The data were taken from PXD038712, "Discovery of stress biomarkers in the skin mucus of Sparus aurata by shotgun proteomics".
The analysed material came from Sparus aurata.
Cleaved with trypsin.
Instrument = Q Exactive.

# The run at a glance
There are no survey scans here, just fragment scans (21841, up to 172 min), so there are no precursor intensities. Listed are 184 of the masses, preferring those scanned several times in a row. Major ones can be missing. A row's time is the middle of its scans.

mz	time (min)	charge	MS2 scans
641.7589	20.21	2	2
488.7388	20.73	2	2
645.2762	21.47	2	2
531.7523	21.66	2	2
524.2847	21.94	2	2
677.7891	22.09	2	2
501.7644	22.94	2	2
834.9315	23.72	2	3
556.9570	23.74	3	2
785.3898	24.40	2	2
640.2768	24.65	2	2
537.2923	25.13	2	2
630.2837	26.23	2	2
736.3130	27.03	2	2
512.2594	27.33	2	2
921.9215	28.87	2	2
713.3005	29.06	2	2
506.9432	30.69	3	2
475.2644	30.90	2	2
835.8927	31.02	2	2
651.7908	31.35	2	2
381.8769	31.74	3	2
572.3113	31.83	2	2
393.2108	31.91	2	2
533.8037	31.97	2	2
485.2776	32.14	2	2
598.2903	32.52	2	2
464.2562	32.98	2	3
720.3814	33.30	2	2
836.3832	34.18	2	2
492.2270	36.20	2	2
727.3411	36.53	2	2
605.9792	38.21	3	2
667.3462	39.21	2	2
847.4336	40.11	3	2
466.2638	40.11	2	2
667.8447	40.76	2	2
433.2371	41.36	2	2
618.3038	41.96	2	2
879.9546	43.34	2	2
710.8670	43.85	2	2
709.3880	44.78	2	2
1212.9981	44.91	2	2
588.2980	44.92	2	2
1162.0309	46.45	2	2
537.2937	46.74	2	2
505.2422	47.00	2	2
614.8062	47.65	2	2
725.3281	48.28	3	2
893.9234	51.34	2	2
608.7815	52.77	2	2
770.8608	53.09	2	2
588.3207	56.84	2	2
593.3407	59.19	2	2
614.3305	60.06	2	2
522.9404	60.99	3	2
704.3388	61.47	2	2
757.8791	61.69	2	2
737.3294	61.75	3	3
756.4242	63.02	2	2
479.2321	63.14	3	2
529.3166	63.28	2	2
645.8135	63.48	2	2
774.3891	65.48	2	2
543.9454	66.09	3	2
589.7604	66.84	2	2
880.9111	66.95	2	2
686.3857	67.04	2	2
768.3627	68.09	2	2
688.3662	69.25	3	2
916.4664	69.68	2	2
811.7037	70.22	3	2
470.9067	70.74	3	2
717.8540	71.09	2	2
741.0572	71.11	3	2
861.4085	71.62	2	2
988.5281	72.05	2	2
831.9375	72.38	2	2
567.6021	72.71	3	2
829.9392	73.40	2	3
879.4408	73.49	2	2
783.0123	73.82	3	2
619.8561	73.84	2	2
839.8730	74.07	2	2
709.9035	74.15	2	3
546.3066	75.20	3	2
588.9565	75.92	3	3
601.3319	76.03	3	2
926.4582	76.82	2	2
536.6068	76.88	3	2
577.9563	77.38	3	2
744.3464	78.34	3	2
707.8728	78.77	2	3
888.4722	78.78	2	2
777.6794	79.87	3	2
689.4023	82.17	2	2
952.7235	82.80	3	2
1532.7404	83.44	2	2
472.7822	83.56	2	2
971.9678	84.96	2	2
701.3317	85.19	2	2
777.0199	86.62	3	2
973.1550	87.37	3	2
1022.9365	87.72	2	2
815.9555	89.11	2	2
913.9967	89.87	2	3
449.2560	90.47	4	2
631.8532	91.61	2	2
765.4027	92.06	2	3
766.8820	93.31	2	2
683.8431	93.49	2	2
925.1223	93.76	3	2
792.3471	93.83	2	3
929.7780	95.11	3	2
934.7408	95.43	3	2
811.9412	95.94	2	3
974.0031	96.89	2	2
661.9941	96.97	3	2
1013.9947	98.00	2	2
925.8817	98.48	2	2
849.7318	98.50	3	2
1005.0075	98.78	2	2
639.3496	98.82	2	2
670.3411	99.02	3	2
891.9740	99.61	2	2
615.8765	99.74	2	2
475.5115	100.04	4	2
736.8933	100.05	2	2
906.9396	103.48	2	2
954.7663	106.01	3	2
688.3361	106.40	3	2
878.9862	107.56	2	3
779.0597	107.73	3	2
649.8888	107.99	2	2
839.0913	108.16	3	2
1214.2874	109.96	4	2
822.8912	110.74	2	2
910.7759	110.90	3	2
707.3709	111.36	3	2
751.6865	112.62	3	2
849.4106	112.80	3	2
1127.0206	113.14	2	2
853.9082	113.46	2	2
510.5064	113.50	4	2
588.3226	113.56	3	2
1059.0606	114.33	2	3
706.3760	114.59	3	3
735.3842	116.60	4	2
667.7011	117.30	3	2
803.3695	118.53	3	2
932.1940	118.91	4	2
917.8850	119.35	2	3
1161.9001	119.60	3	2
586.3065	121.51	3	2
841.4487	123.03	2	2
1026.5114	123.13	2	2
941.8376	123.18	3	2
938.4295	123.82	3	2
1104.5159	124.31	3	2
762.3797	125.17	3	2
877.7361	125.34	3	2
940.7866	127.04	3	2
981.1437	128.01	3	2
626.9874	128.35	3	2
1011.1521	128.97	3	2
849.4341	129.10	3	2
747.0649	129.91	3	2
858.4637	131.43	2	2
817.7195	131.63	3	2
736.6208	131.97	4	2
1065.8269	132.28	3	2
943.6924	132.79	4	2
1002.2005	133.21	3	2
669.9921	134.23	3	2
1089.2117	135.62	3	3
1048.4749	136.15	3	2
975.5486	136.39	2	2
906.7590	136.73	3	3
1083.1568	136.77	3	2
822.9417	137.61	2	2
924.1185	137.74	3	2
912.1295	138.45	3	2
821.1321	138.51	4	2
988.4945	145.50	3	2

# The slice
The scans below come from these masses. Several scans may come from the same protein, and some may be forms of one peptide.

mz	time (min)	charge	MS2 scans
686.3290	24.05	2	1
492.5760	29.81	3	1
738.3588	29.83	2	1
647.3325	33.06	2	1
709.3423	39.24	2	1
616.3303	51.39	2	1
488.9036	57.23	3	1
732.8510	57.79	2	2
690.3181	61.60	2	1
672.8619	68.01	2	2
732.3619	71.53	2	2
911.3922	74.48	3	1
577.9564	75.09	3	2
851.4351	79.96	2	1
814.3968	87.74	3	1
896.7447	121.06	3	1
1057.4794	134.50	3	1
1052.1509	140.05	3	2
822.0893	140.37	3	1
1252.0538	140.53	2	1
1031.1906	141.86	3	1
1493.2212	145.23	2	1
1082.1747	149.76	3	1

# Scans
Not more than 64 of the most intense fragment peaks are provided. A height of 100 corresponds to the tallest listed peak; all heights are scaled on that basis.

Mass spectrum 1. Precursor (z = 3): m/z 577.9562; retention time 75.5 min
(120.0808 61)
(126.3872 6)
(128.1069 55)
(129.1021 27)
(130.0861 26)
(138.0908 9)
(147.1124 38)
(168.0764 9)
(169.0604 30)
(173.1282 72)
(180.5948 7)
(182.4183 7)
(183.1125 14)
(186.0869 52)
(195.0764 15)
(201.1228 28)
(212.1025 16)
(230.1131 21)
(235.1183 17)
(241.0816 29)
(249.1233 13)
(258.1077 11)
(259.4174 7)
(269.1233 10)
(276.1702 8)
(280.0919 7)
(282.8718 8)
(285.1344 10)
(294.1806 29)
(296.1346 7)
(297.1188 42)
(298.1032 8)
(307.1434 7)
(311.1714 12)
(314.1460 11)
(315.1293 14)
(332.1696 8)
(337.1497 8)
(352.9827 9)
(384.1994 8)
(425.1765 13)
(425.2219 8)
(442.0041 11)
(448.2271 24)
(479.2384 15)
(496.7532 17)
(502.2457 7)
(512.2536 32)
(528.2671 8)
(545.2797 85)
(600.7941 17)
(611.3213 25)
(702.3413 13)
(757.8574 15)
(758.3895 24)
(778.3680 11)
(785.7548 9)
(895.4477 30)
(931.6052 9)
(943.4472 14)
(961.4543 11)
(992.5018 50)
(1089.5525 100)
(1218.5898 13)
Fragment ions: 147.1124 y1, 294.1806 y2, 425.2219 y3, 512.2536 y4, 611.3213 y5, 758.3895 y6, 895.4477 y7, 448.2271 y7++, 992.5018 y8, 496.7532 y8++, 1089.5525 y9, 545.2797 y9++, 1218.5898 y10, 702.3413 y12++, 201.1228 b2, 129.1021 y1-H2O, 130.0861 y1-NH3, 276.1702 y2-H2O, 600.7941 y10-H2O++, 757.8574 y13-NH3++, 183.1125 b2-H2O, 311.1714 b3-H2O, 173.1282 a2, 186.0869 internal QG, 212.1025 internal TQ-H2O, 230.1131 internal TQ, 235.1183 internal PH, 258.1077 internal QE, 285.1344 internal HF, 297.1188 internal GQE-H2O, 314.1460 internal QGQ, 315.1293 internal GQE, 332.1696 internal PPH, 384.1994 internal HFV, 479.2384 internal PPHF, 120.0808 immonium F
First choice: VTQGQEPPHFVSMFK
Probability: 99%
Not ruled out: -
From: Scinderin like a (scinla, A0A671V0U3)

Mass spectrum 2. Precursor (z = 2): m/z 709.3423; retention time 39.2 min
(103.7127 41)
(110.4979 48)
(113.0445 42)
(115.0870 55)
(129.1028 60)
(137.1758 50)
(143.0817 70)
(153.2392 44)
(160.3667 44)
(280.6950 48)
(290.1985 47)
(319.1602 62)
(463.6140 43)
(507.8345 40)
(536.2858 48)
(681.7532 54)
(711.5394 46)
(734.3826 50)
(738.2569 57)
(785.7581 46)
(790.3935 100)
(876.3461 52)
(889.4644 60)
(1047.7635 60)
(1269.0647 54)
Fragment ions: 319.1602 y3, 790.3935 y8, 889.4644 y9, 143.0817 b2, 129.1028 y1-H2O, 115.0870 a2
First choice: AAEEQVASEAIGDK
Probability: 90%
Not ruled out: -
From: E3 ubiquitin/ISG15 ligase TRIM25-like (LOC115584521, A0A671TI31)

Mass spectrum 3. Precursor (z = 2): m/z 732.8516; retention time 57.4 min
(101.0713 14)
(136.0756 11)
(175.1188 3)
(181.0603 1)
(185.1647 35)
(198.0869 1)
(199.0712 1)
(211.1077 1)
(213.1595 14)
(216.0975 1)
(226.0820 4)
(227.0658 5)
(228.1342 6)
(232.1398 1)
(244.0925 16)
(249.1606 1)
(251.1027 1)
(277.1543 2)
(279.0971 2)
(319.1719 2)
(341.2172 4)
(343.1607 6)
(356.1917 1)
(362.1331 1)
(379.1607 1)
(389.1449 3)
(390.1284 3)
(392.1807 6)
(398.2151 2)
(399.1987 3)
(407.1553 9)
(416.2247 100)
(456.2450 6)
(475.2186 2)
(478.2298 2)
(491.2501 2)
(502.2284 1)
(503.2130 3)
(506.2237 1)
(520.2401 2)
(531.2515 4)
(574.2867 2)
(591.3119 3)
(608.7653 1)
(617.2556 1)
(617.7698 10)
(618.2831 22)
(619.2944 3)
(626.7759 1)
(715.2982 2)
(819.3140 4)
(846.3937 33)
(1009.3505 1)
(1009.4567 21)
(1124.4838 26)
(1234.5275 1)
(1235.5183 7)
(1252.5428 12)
Fragment ions: 175.1188 y1, 232.1398 y2, 319.1719 y3, 416.2247 y4, 531.2515 y5, 618.2831 y6, 846.3937 y8, 1009.4567 y9, 1124.4838 y10, 1252.5428 y11, 626.7759 y11++, 213.1595 b2, 341.2172 b3, 456.2450 b4, 398.2151 y4-H2O, 399.1987 y4-NH3, 715.2982 y7-H2O, 1234.5275 y11-H2O, 1235.5183 y11-NH3, 617.7698 y11-H2O++, 185.1647 a2, 216.0975 internal QD-CO, 228.1342 internal VQ, 244.0925 internal QD, 249.1606 internal YL-CO, 251.1027 internal DY-CO, 277.1543 internal YL, 279.0971 internal DY, 343.1607 internal VQD, 392.1807 internal DYL, 407.1553 internal QDY, 506.2237 internal VQDY, 520.2401 internal QDYL, 101.0713 immonium Q, 136.0756 immonium Y
First choice: IVQDYLDSDPSGR
Probability: 99%
Not ruled out: -
From: Scinderin like a (scinla, A0A671V0U3)

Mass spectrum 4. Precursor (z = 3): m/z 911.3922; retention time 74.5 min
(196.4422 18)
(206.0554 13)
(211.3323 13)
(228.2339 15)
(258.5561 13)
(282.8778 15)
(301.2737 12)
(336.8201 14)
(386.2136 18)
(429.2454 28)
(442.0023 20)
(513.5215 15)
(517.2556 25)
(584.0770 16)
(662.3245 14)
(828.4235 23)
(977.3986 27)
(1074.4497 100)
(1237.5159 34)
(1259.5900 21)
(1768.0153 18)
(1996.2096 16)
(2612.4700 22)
Fragment ions: 386.2136 y3, 517.2556 y4, 977.3986 y8, 1074.4497 y9, 1237.5159 y10, 828.4235 b7
First choice: IVHSIDYYNTC[+57.0215]EYPSEDEMPNR
Probability: 90%
Not ruled out: -
From: Serrate RNA effector molecule homolog (Arabidopsis) (SRRT, A0A671W934)

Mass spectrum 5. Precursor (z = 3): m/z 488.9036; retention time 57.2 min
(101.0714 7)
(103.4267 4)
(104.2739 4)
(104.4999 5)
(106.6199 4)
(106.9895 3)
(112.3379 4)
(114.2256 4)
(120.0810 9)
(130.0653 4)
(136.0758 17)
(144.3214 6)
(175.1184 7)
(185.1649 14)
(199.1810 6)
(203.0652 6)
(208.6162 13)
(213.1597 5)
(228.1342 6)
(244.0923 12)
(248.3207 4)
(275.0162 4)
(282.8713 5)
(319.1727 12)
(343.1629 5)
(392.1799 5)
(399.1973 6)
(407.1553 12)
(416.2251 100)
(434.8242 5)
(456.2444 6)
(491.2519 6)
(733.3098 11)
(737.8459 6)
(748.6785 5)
The same neutral mass as scan 3, in a different charge state and at about the same time. The peaks in common include that scan's b2, b4, y1, y3 and y4.
Fragment ions: 175.1184 y1, 319.1727 y3, 416.2251 y4, 208.6162 y4++, 733.3098 y7, 213.1597 b2, 456.2444 b4, 399.1973 y4-NH3, 185.1649 a2, 203.0652 internal DS, 228.1342 internal VQ, 244.0923 internal QD, 343.1629 internal VQD, 392.1799 internal DYL, 407.1553 internal QDY, 101.0714 immonium Q, 136.0758 immonium Y
First choice: IVQDYLDSDPSGR
Probability: 99%
Not ruled out: -
From: Scinderin like a (scinla, A0A671V0U3)

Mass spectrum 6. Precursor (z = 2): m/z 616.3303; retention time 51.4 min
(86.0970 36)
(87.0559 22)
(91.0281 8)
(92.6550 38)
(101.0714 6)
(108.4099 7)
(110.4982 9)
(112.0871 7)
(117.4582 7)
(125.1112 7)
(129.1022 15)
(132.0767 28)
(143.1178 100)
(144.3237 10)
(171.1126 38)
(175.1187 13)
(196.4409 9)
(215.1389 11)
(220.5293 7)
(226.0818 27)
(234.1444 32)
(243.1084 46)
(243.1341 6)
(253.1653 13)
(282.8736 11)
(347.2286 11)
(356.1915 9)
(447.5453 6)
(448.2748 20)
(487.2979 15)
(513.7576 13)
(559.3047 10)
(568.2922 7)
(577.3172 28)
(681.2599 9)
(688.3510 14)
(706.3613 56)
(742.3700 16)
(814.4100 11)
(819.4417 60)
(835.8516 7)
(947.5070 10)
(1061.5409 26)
Fragment ions: 234.1444 y2, 347.2286 y3, 448.2748 y4, 577.3172 y5, 706.3613 y6, 819.4417 y7, 947.5070 y8, 1061.5409 y9, 171.1126 b2, 129.1022 y1-H2O, 559.3047 y5-H2O, 688.3510 y6-H2O, 143.1178 a2, 215.1389 internal TL, 243.1084 internal NQ, 243.1341 internal LE, 356.1915 internal NQL, 86.0970 immonium L/I, 87.0559 immonium N, 101.0714 immonium Q
First choice: AVNQLEETLSK
Probability: 50%
Not ruled out: AVNQLEETISK - 50%
From: E3 ubiquitin-protein ligase TRIM39-like (LOC115586077, A0A671UEK1)

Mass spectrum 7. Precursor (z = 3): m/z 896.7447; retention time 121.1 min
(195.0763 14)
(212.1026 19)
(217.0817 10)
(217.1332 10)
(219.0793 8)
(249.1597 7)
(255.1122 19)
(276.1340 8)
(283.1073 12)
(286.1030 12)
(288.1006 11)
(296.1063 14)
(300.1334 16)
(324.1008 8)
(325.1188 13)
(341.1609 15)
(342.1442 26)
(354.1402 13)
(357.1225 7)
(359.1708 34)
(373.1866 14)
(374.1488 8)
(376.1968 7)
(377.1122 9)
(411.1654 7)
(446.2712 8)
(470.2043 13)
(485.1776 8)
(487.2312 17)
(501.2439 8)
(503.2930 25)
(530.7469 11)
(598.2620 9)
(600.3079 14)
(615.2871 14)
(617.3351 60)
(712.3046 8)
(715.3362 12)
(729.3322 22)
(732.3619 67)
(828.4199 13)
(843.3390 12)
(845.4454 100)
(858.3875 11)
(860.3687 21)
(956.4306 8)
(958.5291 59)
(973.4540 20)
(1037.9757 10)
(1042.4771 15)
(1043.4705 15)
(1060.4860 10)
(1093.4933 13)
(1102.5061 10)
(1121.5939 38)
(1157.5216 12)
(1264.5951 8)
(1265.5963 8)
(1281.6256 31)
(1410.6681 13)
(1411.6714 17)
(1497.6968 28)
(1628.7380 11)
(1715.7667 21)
Fragment ions: 446.2712 y4, 503.2930 y5, 617.3351 y6, 732.3619 y7, 845.4454 y8, 958.5291 y9, 1121.5939 y10, 1281.6256 y11, 1410.6681 y12, 1497.6968 y13, 1628.7380 y14, 1715.7667 y15, 858.3875 y15++, 212.1026 b2, 359.1708 b3, 487.2312 b4, 615.2871 b5, 729.3322 b6, 860.3687 b7, 973.4540 b8, 1060.4860 b9, 600.3079 y6-NH3, 715.3362 y7-NH3, 828.4199 y8-NH3, 1264.5951 y11-NH3, 195.0763 b2-NH3, 341.1609 b3-H2O, 342.1442 b3-NH3, 470.2043 b4-NH3, 598.2620 b5-NH3, 712.3046 b6-NH3, 843.3390 b7-NH3, 956.4306 b8-NH3, 1042.4771 b9-H2O, 217.0817 internal SE, 219.0793 internal SM, 276.1340 internal FQ, 296.1063 internal C[+57.0215]Y-CO, 324.1008 internal C[+57.0215]Y, 373.1866 internal PFQ, 374.1488 internal QNM, 377.1122 internal SEC[+57.0215], 501.2439 internal PFQQ, 1265.5963 y11-NH3 13C, 1411.6714 y12 13C
First choice: NPFQQNMLSMSEC[+57.0215]YILDNGGNKK
Probability: 98%
Not ruled out: -
From: Scinderin like a (scinla, A0A671V0U3)

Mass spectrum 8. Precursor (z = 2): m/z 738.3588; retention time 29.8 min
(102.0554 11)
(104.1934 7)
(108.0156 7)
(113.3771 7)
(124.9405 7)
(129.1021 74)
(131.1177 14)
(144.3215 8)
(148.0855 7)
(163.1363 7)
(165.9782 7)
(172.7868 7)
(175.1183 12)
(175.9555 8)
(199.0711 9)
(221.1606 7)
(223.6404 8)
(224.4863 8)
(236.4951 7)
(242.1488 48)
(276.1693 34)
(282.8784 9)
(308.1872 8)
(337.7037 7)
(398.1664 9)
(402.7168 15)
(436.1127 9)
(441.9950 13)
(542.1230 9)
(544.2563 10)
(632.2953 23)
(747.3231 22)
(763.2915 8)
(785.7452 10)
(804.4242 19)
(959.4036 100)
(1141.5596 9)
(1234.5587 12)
Fragment ions: 175.1183 y1, 632.2953 y6, 747.3231 y7, 959.4036 y9, 544.2563 y10++, 1234.5587 y11, 242.1488 b2
First choice: IQFKPDDGSTPDR
Probability: 99%
Not ruled out: -
From: Far upstream element (FUSE) binding protein 1 (FUBP1, A0A671VBB2)

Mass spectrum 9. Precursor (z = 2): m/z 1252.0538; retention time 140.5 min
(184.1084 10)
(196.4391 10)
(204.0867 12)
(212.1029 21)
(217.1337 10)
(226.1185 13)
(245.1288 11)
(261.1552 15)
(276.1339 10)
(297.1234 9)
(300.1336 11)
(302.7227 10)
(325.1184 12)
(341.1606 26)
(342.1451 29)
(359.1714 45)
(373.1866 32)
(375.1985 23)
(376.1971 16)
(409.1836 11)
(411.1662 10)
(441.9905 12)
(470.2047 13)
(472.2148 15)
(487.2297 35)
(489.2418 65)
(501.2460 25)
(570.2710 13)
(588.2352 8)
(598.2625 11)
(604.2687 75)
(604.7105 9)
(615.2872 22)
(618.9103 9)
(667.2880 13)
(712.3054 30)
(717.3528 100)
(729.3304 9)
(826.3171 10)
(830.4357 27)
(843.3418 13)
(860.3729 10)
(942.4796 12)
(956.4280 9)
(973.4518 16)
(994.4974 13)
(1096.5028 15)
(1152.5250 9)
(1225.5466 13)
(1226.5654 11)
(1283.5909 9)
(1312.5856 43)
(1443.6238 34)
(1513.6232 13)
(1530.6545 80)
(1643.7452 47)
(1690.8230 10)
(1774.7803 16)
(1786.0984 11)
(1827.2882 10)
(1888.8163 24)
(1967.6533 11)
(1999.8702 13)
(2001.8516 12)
Compared with scan 7, the neutral mass is about 185.12 Da lighter. The peaks in common include scan 7's b2, b3, b4, b5, b6, b7 and b8. Moved by the same mass: that scan's y4 to 261.1552 (y2 here), y11 to 1096.5028 (y10 here), y12 to 1225.5466 (y11 here), y13 to 1312.5856 (y12 here), y14 to 1443.6238 (y13 here).
Fragment ions: 261.1552 y2, 375.1985 y4, 489.2418 y5, 604.2687 y6, 717.3528 y7, 830.4357 y8, 1096.5028 y10, 1225.5466 y11, 1312.5856 y12, 1443.6238 y13, 1530.6545 y14, 1643.7452 y15, 1774.7803 y16, 1888.8163 y17, 212.1029 b2, 359.1714 b3, 487.2297 b4, 615.2872 b5, 729.3304 b6, 860.3729 b7, 973.4518 b8, 472.2148 y5-NH3, 1513.6232 y14-NH3, 1999.8702 y18-NH3, 341.1606 b3-H2O, 342.1451 b3-NH3, 470.2047 b4-NH3, 598.2625 b5-NH3, 712.3054 b6-NH3, 843.3418 b7-NH3, 956.4280 b8-NH3, 184.1084 a2, 217.1337 internal PF-CO, 245.1288 internal PF, 276.1339 internal FQ, 373.1866 internal PFQ, 501.2460 internal PFQQ
First choice: NPFQQNMLSMSECYILDNGGNK
Probability: 99%
Not ruled out: -
From: Scinderin like a (scinla, A0A671V0U3)

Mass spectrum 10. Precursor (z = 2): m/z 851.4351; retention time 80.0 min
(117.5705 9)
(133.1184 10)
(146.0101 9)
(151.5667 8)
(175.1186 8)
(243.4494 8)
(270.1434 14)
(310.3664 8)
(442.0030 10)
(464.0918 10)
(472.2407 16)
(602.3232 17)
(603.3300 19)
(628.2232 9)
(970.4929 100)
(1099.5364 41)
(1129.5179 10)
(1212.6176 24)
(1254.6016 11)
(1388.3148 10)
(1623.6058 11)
Fragment ions: 175.1186 y1, 602.3232 y5, 970.4929 y9, 1099.5364 y10, 1212.6176 y11, 603.3300 b6, 270.1434 b3-H2O, 472.2407 b5-H2O
First choice: SSLTTLEPVGDIQEGR
Probability: 90%
Not ruled out: -
From: C3/C5 convertase (LOC115594248, A0A671VIF6)

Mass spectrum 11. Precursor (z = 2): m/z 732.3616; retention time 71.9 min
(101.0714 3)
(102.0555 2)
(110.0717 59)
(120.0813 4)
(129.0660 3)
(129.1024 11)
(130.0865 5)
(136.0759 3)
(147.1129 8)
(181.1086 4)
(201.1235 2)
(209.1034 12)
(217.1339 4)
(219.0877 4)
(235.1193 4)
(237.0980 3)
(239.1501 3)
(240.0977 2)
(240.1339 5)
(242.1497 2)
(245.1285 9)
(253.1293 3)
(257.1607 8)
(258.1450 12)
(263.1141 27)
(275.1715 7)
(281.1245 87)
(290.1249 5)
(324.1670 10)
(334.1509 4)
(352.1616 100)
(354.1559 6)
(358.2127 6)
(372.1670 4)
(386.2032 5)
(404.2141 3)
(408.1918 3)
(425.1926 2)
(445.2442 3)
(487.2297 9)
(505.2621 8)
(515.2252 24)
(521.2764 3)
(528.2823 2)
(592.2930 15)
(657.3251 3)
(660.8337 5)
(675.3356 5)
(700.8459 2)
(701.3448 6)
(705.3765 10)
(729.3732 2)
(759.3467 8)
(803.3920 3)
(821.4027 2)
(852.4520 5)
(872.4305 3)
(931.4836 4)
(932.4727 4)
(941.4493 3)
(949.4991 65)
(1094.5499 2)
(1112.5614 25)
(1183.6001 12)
Fragment ions: 147.1129 y1, 275.1715 y2, 404.2141 y3, 505.2621 y4, 592.2930 y5, 705.3765 y6, 852.4520 y7, 949.4991 y8, 1112.5614 y9, 1183.6001 y10, 660.8337 y11++, 281.1245 b2, 352.1616 b3, 515.2252 b4, 759.3467 b6, 872.4305 b7, 129.1024 y1-H2O, 130.0865 y1-NH3, 257.1607 y2-H2O, 258.1450 y2-NH3, 386.2032 y3-H2O, 931.4836 y8-H2O, 932.4727 y8-NH3, 1094.5499 y9-H2O, 263.1141 b2-H2O, 334.1509 b3-H2O, 941.4493 b8-H2O, 253.1293 a2, 324.1670 a3, 487.2297 a4, 181.1086 internal HA-CO, 201.1235 internal LS, 209.1034 internal HA, 217.1339 internal PF-CO, 245.1285 internal PF, 358.2127 internal PFL, 372.1670 internal HAY, 408.1918 internal YPF, 445.2442 internal PFLS, 521.2764 internal YPFL, 675.3356 internal PFLSTE, 101.0714 immonium Q, 102.0555 immonium E, 110.0717 immonium H, 120.0813 immonium F, 136.0759 immonium Y
First choice: [+42.0106]-THAYPFLSTEQK
Probability: 99%
Not ruled out: -
From: Fructose-bisphosphate aldolase (ALDOA, A0A671VEZ0)

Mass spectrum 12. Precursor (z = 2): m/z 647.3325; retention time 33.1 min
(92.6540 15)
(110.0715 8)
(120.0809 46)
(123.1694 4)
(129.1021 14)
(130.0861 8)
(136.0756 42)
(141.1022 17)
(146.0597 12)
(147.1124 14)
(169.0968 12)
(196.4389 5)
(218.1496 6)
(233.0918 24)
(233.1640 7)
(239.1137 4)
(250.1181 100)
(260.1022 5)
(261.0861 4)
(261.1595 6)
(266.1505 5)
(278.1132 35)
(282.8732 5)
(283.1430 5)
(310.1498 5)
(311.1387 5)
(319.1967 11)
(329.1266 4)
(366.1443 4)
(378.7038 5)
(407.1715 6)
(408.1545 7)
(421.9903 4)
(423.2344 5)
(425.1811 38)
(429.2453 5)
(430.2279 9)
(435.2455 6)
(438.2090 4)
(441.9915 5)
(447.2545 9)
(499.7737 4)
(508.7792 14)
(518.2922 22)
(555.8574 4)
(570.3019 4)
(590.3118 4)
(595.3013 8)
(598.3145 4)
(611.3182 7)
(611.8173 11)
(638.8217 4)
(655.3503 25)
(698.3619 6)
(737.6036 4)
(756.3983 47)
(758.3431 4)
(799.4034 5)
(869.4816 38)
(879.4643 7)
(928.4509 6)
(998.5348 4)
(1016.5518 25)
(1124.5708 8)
Fragment ions: 147.1124 y1, 218.1496 y2, 319.1967 y3, 447.2545 y4, 518.2922 y5, 655.3503 y6, 756.3983 y7, 378.7038 y7++, 869.4816 y8, 435.2455 y8++, 1016.5518 y9, 508.7792 y9++, 590.3118 y10++, 278.1132 b2, 425.1811 b3, 129.1021 y1-H2O, 130.0861 y1-NH3, 429.2453 y4-H2O, 430.2279 y4-NH3, 998.5348 y9-H2O, 499.7737 y9-H2O++, 260.1022 b2-H2O, 261.0861 b2-NH3, 407.1715 b3-H2O, 408.1545 b3-NH3, 250.1181 a2, 638.8217 parent-NH3++, 233.1640 internal FL-CO, 239.1137 internal TH, 261.1595 internal FL, 283.1430 internal YF-CO, 310.1498 internal THA, 311.1387 internal YF, 423.2344 internal LTHA, 438.2090 internal THAQ, 110.0715 immonium H, 120.0809 immonium F, 136.0756 immonium Y
First choice: NYFLTHAQTAK
Probability: 99%
Not ruled out: -
From: calpain-2 (U5YQL7)

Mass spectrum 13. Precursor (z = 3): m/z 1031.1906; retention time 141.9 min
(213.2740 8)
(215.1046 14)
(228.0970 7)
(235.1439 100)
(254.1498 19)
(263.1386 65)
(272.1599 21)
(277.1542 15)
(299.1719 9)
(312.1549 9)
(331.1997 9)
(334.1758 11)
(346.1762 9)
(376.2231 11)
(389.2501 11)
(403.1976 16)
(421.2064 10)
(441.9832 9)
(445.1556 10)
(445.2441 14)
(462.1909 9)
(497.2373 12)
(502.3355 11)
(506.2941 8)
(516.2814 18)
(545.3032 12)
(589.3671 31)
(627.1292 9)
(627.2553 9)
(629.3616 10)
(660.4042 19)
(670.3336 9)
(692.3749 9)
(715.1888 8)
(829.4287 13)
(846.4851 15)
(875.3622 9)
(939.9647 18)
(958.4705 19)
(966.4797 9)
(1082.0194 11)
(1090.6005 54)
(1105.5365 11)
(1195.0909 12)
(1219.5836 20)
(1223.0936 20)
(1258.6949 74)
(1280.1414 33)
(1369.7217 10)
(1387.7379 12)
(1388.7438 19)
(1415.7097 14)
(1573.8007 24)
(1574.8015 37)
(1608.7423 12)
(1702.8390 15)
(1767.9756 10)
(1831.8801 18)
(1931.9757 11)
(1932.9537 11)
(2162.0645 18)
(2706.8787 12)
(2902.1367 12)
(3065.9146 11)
Fragment ions: 389.2501 y4, 502.3355 y5, 589.3671 y6, 660.4042 y7, 846.4851 y8, 1090.6005 y10, 1258.6949 y12, 1387.7379 y13, 1573.8007 y15, 1702.8390 y16, 1831.8801 y17, 1223.0936 y24++, 263.1386 b2, 334.1758 b3, 421.2064 b4, 1369.7217 y13-H2O, 403.1976 b4-H2O, 516.2814 b5-H2O, 629.3616 b6-H2O, 235.1439 a2, 254.1498 internal ASL-H2O, 272.1599 internal ASL, 299.1719 internal LGGA, 445.1556 internal EEGE, 670.3336 internal PAPFWA, 1388.7438 y13 13C, 1574.8015 y15 13C
First choice: YVASLLGGAVTEVEEGEEPAPFWASLGGKK
Probability: 99%
Not ruled out: -
From: Scinderin like a (scinla, A0A671V0U3)

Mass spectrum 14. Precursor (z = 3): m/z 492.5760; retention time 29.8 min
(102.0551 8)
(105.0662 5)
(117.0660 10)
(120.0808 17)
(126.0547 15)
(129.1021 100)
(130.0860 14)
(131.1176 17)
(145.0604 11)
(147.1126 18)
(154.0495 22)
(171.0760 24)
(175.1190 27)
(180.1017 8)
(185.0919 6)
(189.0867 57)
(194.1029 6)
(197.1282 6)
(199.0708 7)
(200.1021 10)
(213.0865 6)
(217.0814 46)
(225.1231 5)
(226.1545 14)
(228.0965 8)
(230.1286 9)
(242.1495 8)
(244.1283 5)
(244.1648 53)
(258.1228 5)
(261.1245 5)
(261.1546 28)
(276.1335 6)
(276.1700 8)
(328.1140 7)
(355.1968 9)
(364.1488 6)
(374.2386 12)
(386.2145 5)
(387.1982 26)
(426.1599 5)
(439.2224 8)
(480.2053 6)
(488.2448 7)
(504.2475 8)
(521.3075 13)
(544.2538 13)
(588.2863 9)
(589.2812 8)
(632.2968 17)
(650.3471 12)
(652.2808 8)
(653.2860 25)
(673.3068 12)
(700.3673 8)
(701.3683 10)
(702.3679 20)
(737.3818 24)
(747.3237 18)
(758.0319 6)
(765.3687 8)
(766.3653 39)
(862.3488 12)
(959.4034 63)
The same neutral mass as scan 8, at another charge and at about the same time. Shared peaks include scan 8's b2, y1, y6, y7, y9 and y10++.
Fragment ions: 175.1190 y1, 387.1982 y3, 194.1029 y3++, 488.2448 y4, 632.2968 y6, 747.3237 y7, 862.3488 y8, 959.4034 y9, 480.2053 y9++, 544.2538 y10++, 242.1495 b2, 673.3068 y12-NH3++, 225.1231 b2-NH3, 328.1140 internal PDD, 120.0808 immonium F
First choice: IQFKPDDGSTPDR
Probability: 99%
Not ruled out: -
From: Far upstream element (FUSE) binding protein 1 (FUBP1, A0A671VBB2)

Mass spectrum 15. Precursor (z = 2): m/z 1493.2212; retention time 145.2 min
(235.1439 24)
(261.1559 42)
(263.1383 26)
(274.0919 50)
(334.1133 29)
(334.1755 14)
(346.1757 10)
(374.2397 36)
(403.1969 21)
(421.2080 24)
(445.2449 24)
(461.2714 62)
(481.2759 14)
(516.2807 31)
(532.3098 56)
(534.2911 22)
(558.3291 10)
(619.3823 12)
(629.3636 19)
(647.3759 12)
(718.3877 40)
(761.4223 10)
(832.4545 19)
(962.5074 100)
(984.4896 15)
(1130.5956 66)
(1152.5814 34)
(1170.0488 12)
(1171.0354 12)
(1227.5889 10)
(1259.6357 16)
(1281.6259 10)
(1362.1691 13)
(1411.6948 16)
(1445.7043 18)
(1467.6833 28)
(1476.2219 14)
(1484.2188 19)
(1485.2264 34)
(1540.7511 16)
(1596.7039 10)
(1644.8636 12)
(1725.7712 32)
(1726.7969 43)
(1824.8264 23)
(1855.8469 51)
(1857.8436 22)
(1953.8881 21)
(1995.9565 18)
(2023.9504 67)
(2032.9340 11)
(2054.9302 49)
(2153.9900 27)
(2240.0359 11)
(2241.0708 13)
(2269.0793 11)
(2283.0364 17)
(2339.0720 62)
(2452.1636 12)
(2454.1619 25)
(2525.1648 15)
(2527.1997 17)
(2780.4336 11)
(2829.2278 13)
Against scan 13, this peptide measures about 106.12 Da lighter. Recurring here: scan 13's b2, b3 and b4. Shifted by that mass, divided by the ion's charge: that scan's y17 to 1725.7712 (y16 here), y24++ to 1170.0488 (y23++ here).
Fragment ions: 261.1559 y3, 374.2397 y4, 461.2714 y5, 532.3098 y6, 718.3877 y7, 962.5074 y9, 1130.5956 y11, 1259.6357 y12, 1445.7043 y14, 1725.7712 y16, 1824.8264 y17, 1953.8881 y18, 2054.9302 y19, 2153.9900 y20, 2339.0720 y23, 1170.0488 y23++, 2452.1636 y24, 1362.1691 y27++, 1411.6948 y28++, 263.1383 b2, 334.1755 b3, 421.2080 b4, 534.2911 b5, 647.3759 b6, 761.4223 b8, 832.4545 b9, 1540.7511 b15, 1726.7969 b17, 1855.8469 b18, 2023.9504 b20, 2454.1619 b23, 2525.1648 b24, 403.1969 b4-H2O, 516.2807 b5-H2O, 629.3636 b6-H2O, 235.1439 a2, 619.3823 a6, 1995.9565 a20, 1484.2188 parent-H2O++
First choice: YVASLLGGAVTEVEEGEEPAPFWASLGGK + a sodium ion in place of a proton (+21.982 Da) (site open)
Probability: 90%
Not ruled out: -
From: Scinderin like a (scinla, A0A671V0U3)

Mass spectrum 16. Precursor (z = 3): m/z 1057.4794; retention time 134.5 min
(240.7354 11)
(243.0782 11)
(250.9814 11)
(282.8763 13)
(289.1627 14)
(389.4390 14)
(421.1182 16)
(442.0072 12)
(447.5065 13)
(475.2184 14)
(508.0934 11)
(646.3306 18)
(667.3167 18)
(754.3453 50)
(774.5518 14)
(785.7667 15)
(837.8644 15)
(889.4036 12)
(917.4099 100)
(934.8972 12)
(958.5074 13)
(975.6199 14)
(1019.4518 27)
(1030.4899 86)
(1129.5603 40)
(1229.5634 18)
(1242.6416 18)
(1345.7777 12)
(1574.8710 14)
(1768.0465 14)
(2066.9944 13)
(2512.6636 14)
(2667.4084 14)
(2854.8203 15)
Fragment ions: 289.1627 y3, 667.3167 y6, 754.3453 y7, 917.4099 y8, 1030.4899 y9, 1129.5603 y10, 1242.6416 y11, 475.2184 b4, 1229.5634 b11, 889.4036 y16-NH3++
First choice: VLM[+15.9949]DPSTHGQFFGGDC[+57.0215]YLVLYSYNTGGR
Probability: 90%
Not ruled out: -
From: Scinderin like a (scinla, A0A671V0U3)

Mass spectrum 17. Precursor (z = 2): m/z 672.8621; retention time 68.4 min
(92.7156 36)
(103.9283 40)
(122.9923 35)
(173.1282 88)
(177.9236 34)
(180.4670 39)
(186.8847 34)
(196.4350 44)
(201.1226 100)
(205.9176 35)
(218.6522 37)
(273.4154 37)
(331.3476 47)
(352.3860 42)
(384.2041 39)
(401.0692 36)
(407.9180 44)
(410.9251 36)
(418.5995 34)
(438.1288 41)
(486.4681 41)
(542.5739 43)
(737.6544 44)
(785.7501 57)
Fragment ions: none
First choice: unknown

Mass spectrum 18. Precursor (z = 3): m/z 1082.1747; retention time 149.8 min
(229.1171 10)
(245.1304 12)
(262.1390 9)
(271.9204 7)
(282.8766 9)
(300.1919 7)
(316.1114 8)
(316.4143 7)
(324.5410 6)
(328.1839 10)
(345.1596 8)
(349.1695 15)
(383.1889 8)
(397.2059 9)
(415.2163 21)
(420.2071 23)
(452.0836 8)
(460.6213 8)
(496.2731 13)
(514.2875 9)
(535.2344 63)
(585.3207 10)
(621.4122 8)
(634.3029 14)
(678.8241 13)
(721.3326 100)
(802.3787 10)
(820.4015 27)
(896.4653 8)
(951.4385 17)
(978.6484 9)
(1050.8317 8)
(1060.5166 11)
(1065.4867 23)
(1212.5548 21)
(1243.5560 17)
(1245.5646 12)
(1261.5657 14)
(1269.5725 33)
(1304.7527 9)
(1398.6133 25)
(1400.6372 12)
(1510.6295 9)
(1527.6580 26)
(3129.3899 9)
Fragment ions: 262.1390 y2, 349.1695 y3, 420.2071 y4, 535.2344 y5, 634.3029 y6, 721.3326 y7, 820.4015 y8, 951.4385 y9, 1065.4867 y10, 1212.5548 y11, 1269.5725 y12, 1398.6133 y13, 1527.6580 y14, 300.1919 b3, 415.2163 b4, 514.2875 b5, 585.3207 b6, 802.3787 b8, 1261.5657 b13, 1510.6295 y14-NH3, 397.2059 b4-H2O, 496.2731 b5-H2O, 1243.5560 b13-H2O, 229.1171 internal LD, 245.1304 internal IM, 316.1114 internal EEG, 328.1839 internal VLD, 345.1596 internal NMV
First choice: SVLDVAC[+57.0215]GTGVDSIMLVEEGFNMVSVDASDK
Probability: 99%
Not ruled out: -
From: Glycine N-methyltransferase (GNMT, A0A671WPK4)

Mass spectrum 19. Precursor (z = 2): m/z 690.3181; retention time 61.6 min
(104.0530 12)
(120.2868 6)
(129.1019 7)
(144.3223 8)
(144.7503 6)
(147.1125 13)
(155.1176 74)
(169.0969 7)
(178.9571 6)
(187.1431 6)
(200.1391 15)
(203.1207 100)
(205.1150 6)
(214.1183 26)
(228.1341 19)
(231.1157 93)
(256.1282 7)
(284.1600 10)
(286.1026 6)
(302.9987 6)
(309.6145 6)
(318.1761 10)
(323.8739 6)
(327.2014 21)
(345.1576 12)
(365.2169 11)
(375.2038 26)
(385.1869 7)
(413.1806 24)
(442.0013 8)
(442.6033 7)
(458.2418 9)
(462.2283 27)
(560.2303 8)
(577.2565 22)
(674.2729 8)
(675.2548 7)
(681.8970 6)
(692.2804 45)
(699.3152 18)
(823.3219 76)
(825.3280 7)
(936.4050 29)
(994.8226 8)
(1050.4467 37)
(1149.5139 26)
Fragment ions: 147.1125 y1, 318.1761 y3, 462.2283 y5, 577.2565 y6, 692.2804 y7, 823.3219 y8, 936.4050 y9, 1050.4467 y10, 1149.5139 y11, 231.1157 b2, 129.1019 y1-H2O, 560.2303 y6-NH3, 674.2729 y7-H2O, 675.2548 y7-NH3, 203.1207 a2, 200.1391 internal NL-CO, 214.1183 internal VN, 228.1341 internal NL, 327.2014 internal VNL, 345.1576 internal MVN, 458.2418 internal MVNL, 104.0530 immonium M
First choice: VMVNLMDDSGNGK
Probability: 99%
Not ruled out: -
From: calpain-2 (U5YQL7)

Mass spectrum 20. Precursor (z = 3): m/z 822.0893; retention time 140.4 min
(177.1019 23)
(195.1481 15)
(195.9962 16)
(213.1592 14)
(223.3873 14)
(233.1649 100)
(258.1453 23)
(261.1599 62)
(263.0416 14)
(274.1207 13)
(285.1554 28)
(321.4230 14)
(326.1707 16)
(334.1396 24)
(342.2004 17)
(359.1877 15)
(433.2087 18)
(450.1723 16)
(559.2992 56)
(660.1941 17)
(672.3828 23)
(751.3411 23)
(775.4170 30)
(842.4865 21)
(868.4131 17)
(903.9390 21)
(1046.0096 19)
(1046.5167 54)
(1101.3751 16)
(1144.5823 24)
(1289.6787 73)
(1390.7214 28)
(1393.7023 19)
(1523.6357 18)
Fragment ions: 1289.6787 y10, 1390.7214 y11, 868.4131 y14++, 903.9390 y15++, 1046.0096 y18++, 261.1599 b2, 258.1453 y2-H2O, 233.1649 a2, 285.1554 internal IGN
First choice: IFIGNLAC[+57.0215]NATPEELRELFEK
Probability: 90%
Not ruled out: -
From: RNA-binding protein 14 (LOC115590315, A0A671VF54)

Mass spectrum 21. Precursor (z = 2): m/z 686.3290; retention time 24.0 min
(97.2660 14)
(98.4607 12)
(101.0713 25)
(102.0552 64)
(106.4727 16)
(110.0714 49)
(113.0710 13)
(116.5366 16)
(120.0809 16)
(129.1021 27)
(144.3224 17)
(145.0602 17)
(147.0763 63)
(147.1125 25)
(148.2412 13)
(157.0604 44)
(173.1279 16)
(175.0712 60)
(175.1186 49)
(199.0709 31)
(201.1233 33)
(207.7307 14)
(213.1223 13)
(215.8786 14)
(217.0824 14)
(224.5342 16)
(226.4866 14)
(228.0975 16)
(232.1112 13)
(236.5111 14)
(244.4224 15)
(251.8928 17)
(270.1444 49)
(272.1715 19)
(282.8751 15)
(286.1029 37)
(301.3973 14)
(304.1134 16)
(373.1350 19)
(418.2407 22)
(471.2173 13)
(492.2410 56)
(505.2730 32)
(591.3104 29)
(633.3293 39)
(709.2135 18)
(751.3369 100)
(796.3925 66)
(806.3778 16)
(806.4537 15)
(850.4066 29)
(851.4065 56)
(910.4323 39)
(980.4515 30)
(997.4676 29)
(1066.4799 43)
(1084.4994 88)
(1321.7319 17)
Fragment ions: 175.1186 y1, 418.2407 y4, 505.2730 y5, 633.3293 y6, 796.3925 y7, 910.4323 y8, 997.4676 y9, 1084.4994 y10, 175.0712 b2, 1066.4799 y10-H2O, 157.0604 b2-H2O, 270.1444 b3-H2O, 147.0763 a2, 101.0713 immonium Q
First choice: SSISSNYQSGSVR
Probability: 99%
Not ruled out: -
From: MTSS I-BAR domain containing 1 (mtss1, A0A671UKT0)

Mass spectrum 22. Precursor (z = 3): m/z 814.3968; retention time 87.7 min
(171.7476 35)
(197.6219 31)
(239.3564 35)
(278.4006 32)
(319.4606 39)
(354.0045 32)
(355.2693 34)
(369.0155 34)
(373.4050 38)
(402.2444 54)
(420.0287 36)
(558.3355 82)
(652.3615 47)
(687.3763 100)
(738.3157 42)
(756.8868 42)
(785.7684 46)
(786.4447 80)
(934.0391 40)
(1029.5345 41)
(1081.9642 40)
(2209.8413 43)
Fragment ions: 402.2444 y3, 558.3355 y5, 687.3763 y6, 786.4447 y7, 1029.5345 y9
First choice: VLAVNGVGEAEDEEDQVEGVQVR
Probability: 60%
Not ruled out: -
From: Protein kinase C and casein kinase substrate in neurons 3 (PACSIN3, A0A671VSE8), if the peptide is right

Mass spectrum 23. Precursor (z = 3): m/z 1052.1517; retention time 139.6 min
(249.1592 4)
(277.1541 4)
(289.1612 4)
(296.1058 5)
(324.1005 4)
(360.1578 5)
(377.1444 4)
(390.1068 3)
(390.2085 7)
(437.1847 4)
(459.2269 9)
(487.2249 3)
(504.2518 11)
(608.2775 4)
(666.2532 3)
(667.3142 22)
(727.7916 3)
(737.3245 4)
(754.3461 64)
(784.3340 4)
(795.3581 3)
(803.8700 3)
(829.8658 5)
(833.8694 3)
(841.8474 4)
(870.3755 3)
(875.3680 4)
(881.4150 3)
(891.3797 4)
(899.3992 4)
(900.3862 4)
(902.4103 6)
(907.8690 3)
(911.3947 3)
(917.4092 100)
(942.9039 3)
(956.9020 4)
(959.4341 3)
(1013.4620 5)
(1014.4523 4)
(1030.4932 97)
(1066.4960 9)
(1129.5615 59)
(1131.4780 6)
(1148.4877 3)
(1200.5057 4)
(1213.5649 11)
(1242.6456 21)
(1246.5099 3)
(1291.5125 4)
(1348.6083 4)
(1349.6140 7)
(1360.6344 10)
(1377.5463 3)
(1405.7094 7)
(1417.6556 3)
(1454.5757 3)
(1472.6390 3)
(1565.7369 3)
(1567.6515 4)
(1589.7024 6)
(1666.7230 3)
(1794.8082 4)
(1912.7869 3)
Compared with scan 16, this peptide measures about 15.98 Da lighter. Recurring here: that scan's y3, y6, y7, y8, y9, y10 and y11. Moved by the same mass: that scan's b4 to 459.2269, b11 to 1213.5649.
Fragment ions: 289.1612 y3, 390.2085 y4, 504.2518 y5, 667.3142 y6, 754.3461 y7, 917.4092 y8, 1030.4932 y9, 1129.5615 y10, 1242.6456 y11, 1405.7094 y12, 1565.7369 y13, 1794.8082 y16, 1348.6083 y24++, 459.2269 b4, 881.4150 b8, 1066.4960 b10, 1213.5649 b11, 1360.6344 b12, 1417.6556 b13, 1589.7024 b15, 795.3581 b15++, 875.3680 b16++, 1912.7869 b17, 956.9020 b17++, 487.2249 y5-NH3, 737.3245 y7-NH3, 899.3992 y8-H2O, 900.3862 y8-NH3, 249.1592 internal YL-CO, 277.1541 internal YL, 296.1058 internal C[+57.0215]Y-CO, 324.1005 internal C[+57.0215]Y, 360.1578 internal LMD, 377.1444 internal FGGD, 390.1068 internal GGDC[+57.0215], 437.1847 internal C[+57.0215]YL, 608.2775 internal PSTHGQ
First choice: VLMDPSTHGQFFGGDC[+57.0215]YLVLYSYNTGGR
Probability: 99%
Not ruled out: -
From: Scinderin like a (scinla, A0A671V0U3)

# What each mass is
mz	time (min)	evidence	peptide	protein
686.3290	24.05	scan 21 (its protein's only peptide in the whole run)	SSISSNYQSGSVR	mtss1 (rests on one peptide)
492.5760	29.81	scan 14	IQFKPDDGSTPDR	FUBP1
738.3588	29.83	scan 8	IQFKPDDGSTPDR	FUBP1
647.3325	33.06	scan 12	NYFLTHAQTAK	calpain-2 (U5YQL7)
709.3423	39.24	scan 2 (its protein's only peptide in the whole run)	AAEEQVASEAIGDK	E3 ubiquitin/ISG15 ligase TRIM25-like (A0A671TI31) (rests on one peptide)
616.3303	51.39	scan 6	AVNQLEETLSK (I or L uncertain)	E3 ubiquitin-protein ligase TRIM39-like (A0A671UEK1)
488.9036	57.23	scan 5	IVQDYLDSDPSGR	scinla
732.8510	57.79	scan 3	IVQDYLDSDPSGR	scinla
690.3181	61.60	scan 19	VMVNLMDDSGNGK	calpain-2 (U5YQL7)
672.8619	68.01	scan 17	not assigned	-
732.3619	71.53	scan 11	[+42.0106]-THAYPFLSTEQK	ALDOA
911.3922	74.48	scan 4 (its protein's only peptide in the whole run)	IVHSIDYYNTC[+57.0215]EYPSEDEMPNR	SRRT (rests on one peptide)
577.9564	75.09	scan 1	VTQGQEPPHFVSMFK	scinla
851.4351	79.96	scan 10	SSLTTLEPVGDIQEGR	C3/C5 convertase (A0A671VIF6)
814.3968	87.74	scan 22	VLAVNGVGEAEDEEDQVEGVQVR (uncertain)	PACSIN3, if the peptide is right
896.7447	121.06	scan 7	NPFQQNMLSMSEC[+57.0215]YILDNGGNKK	scinla
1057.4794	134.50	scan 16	VLM[+15.9949]DPSTHGQFFGGDC[+57.0215]YLVLYSYNTGGR	scinla
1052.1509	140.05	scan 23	VLMDPSTHGQFFGGDC[+57.0215]YLVLYSYNTGGR	scinla
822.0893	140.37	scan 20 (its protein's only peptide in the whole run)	IFIGNLAC[+57.0215]NATPEELRELFEK	RNA-binding protein 14 (A0A671VF54) (rests on one peptide)
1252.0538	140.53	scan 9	NPFQQNMLSMSECYILDNGGNK	scinla
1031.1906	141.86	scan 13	YVASLLGGAVTEVEEGEEPAPFWASLGGKK	scinla
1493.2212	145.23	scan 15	YVASLLGGAVTEVEEGEEPAPFWASLGGK with a sodium ion in place of a proton (+21.982 Da); the site is not settled	scinla
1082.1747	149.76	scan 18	SVLDVAC[+57.0215]GTGVDSIMLVEEGFNMVSVDASDK	GNMT

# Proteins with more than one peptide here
- Scans 1, 3, 5, 7, 9, 13, 15, 16 and 23: 7 peptides of Scinderin like a (scinla, A0A671V0U3). These scans cover residues 248-270, 386-413, 454-468, 548-577 and 651-663 of its 716 residues.
- Scans 12 and 19: 2 peptides of calpain-2 (U5YQL7). These scans cover residues 448-458 and 576-588 of its 697 residues.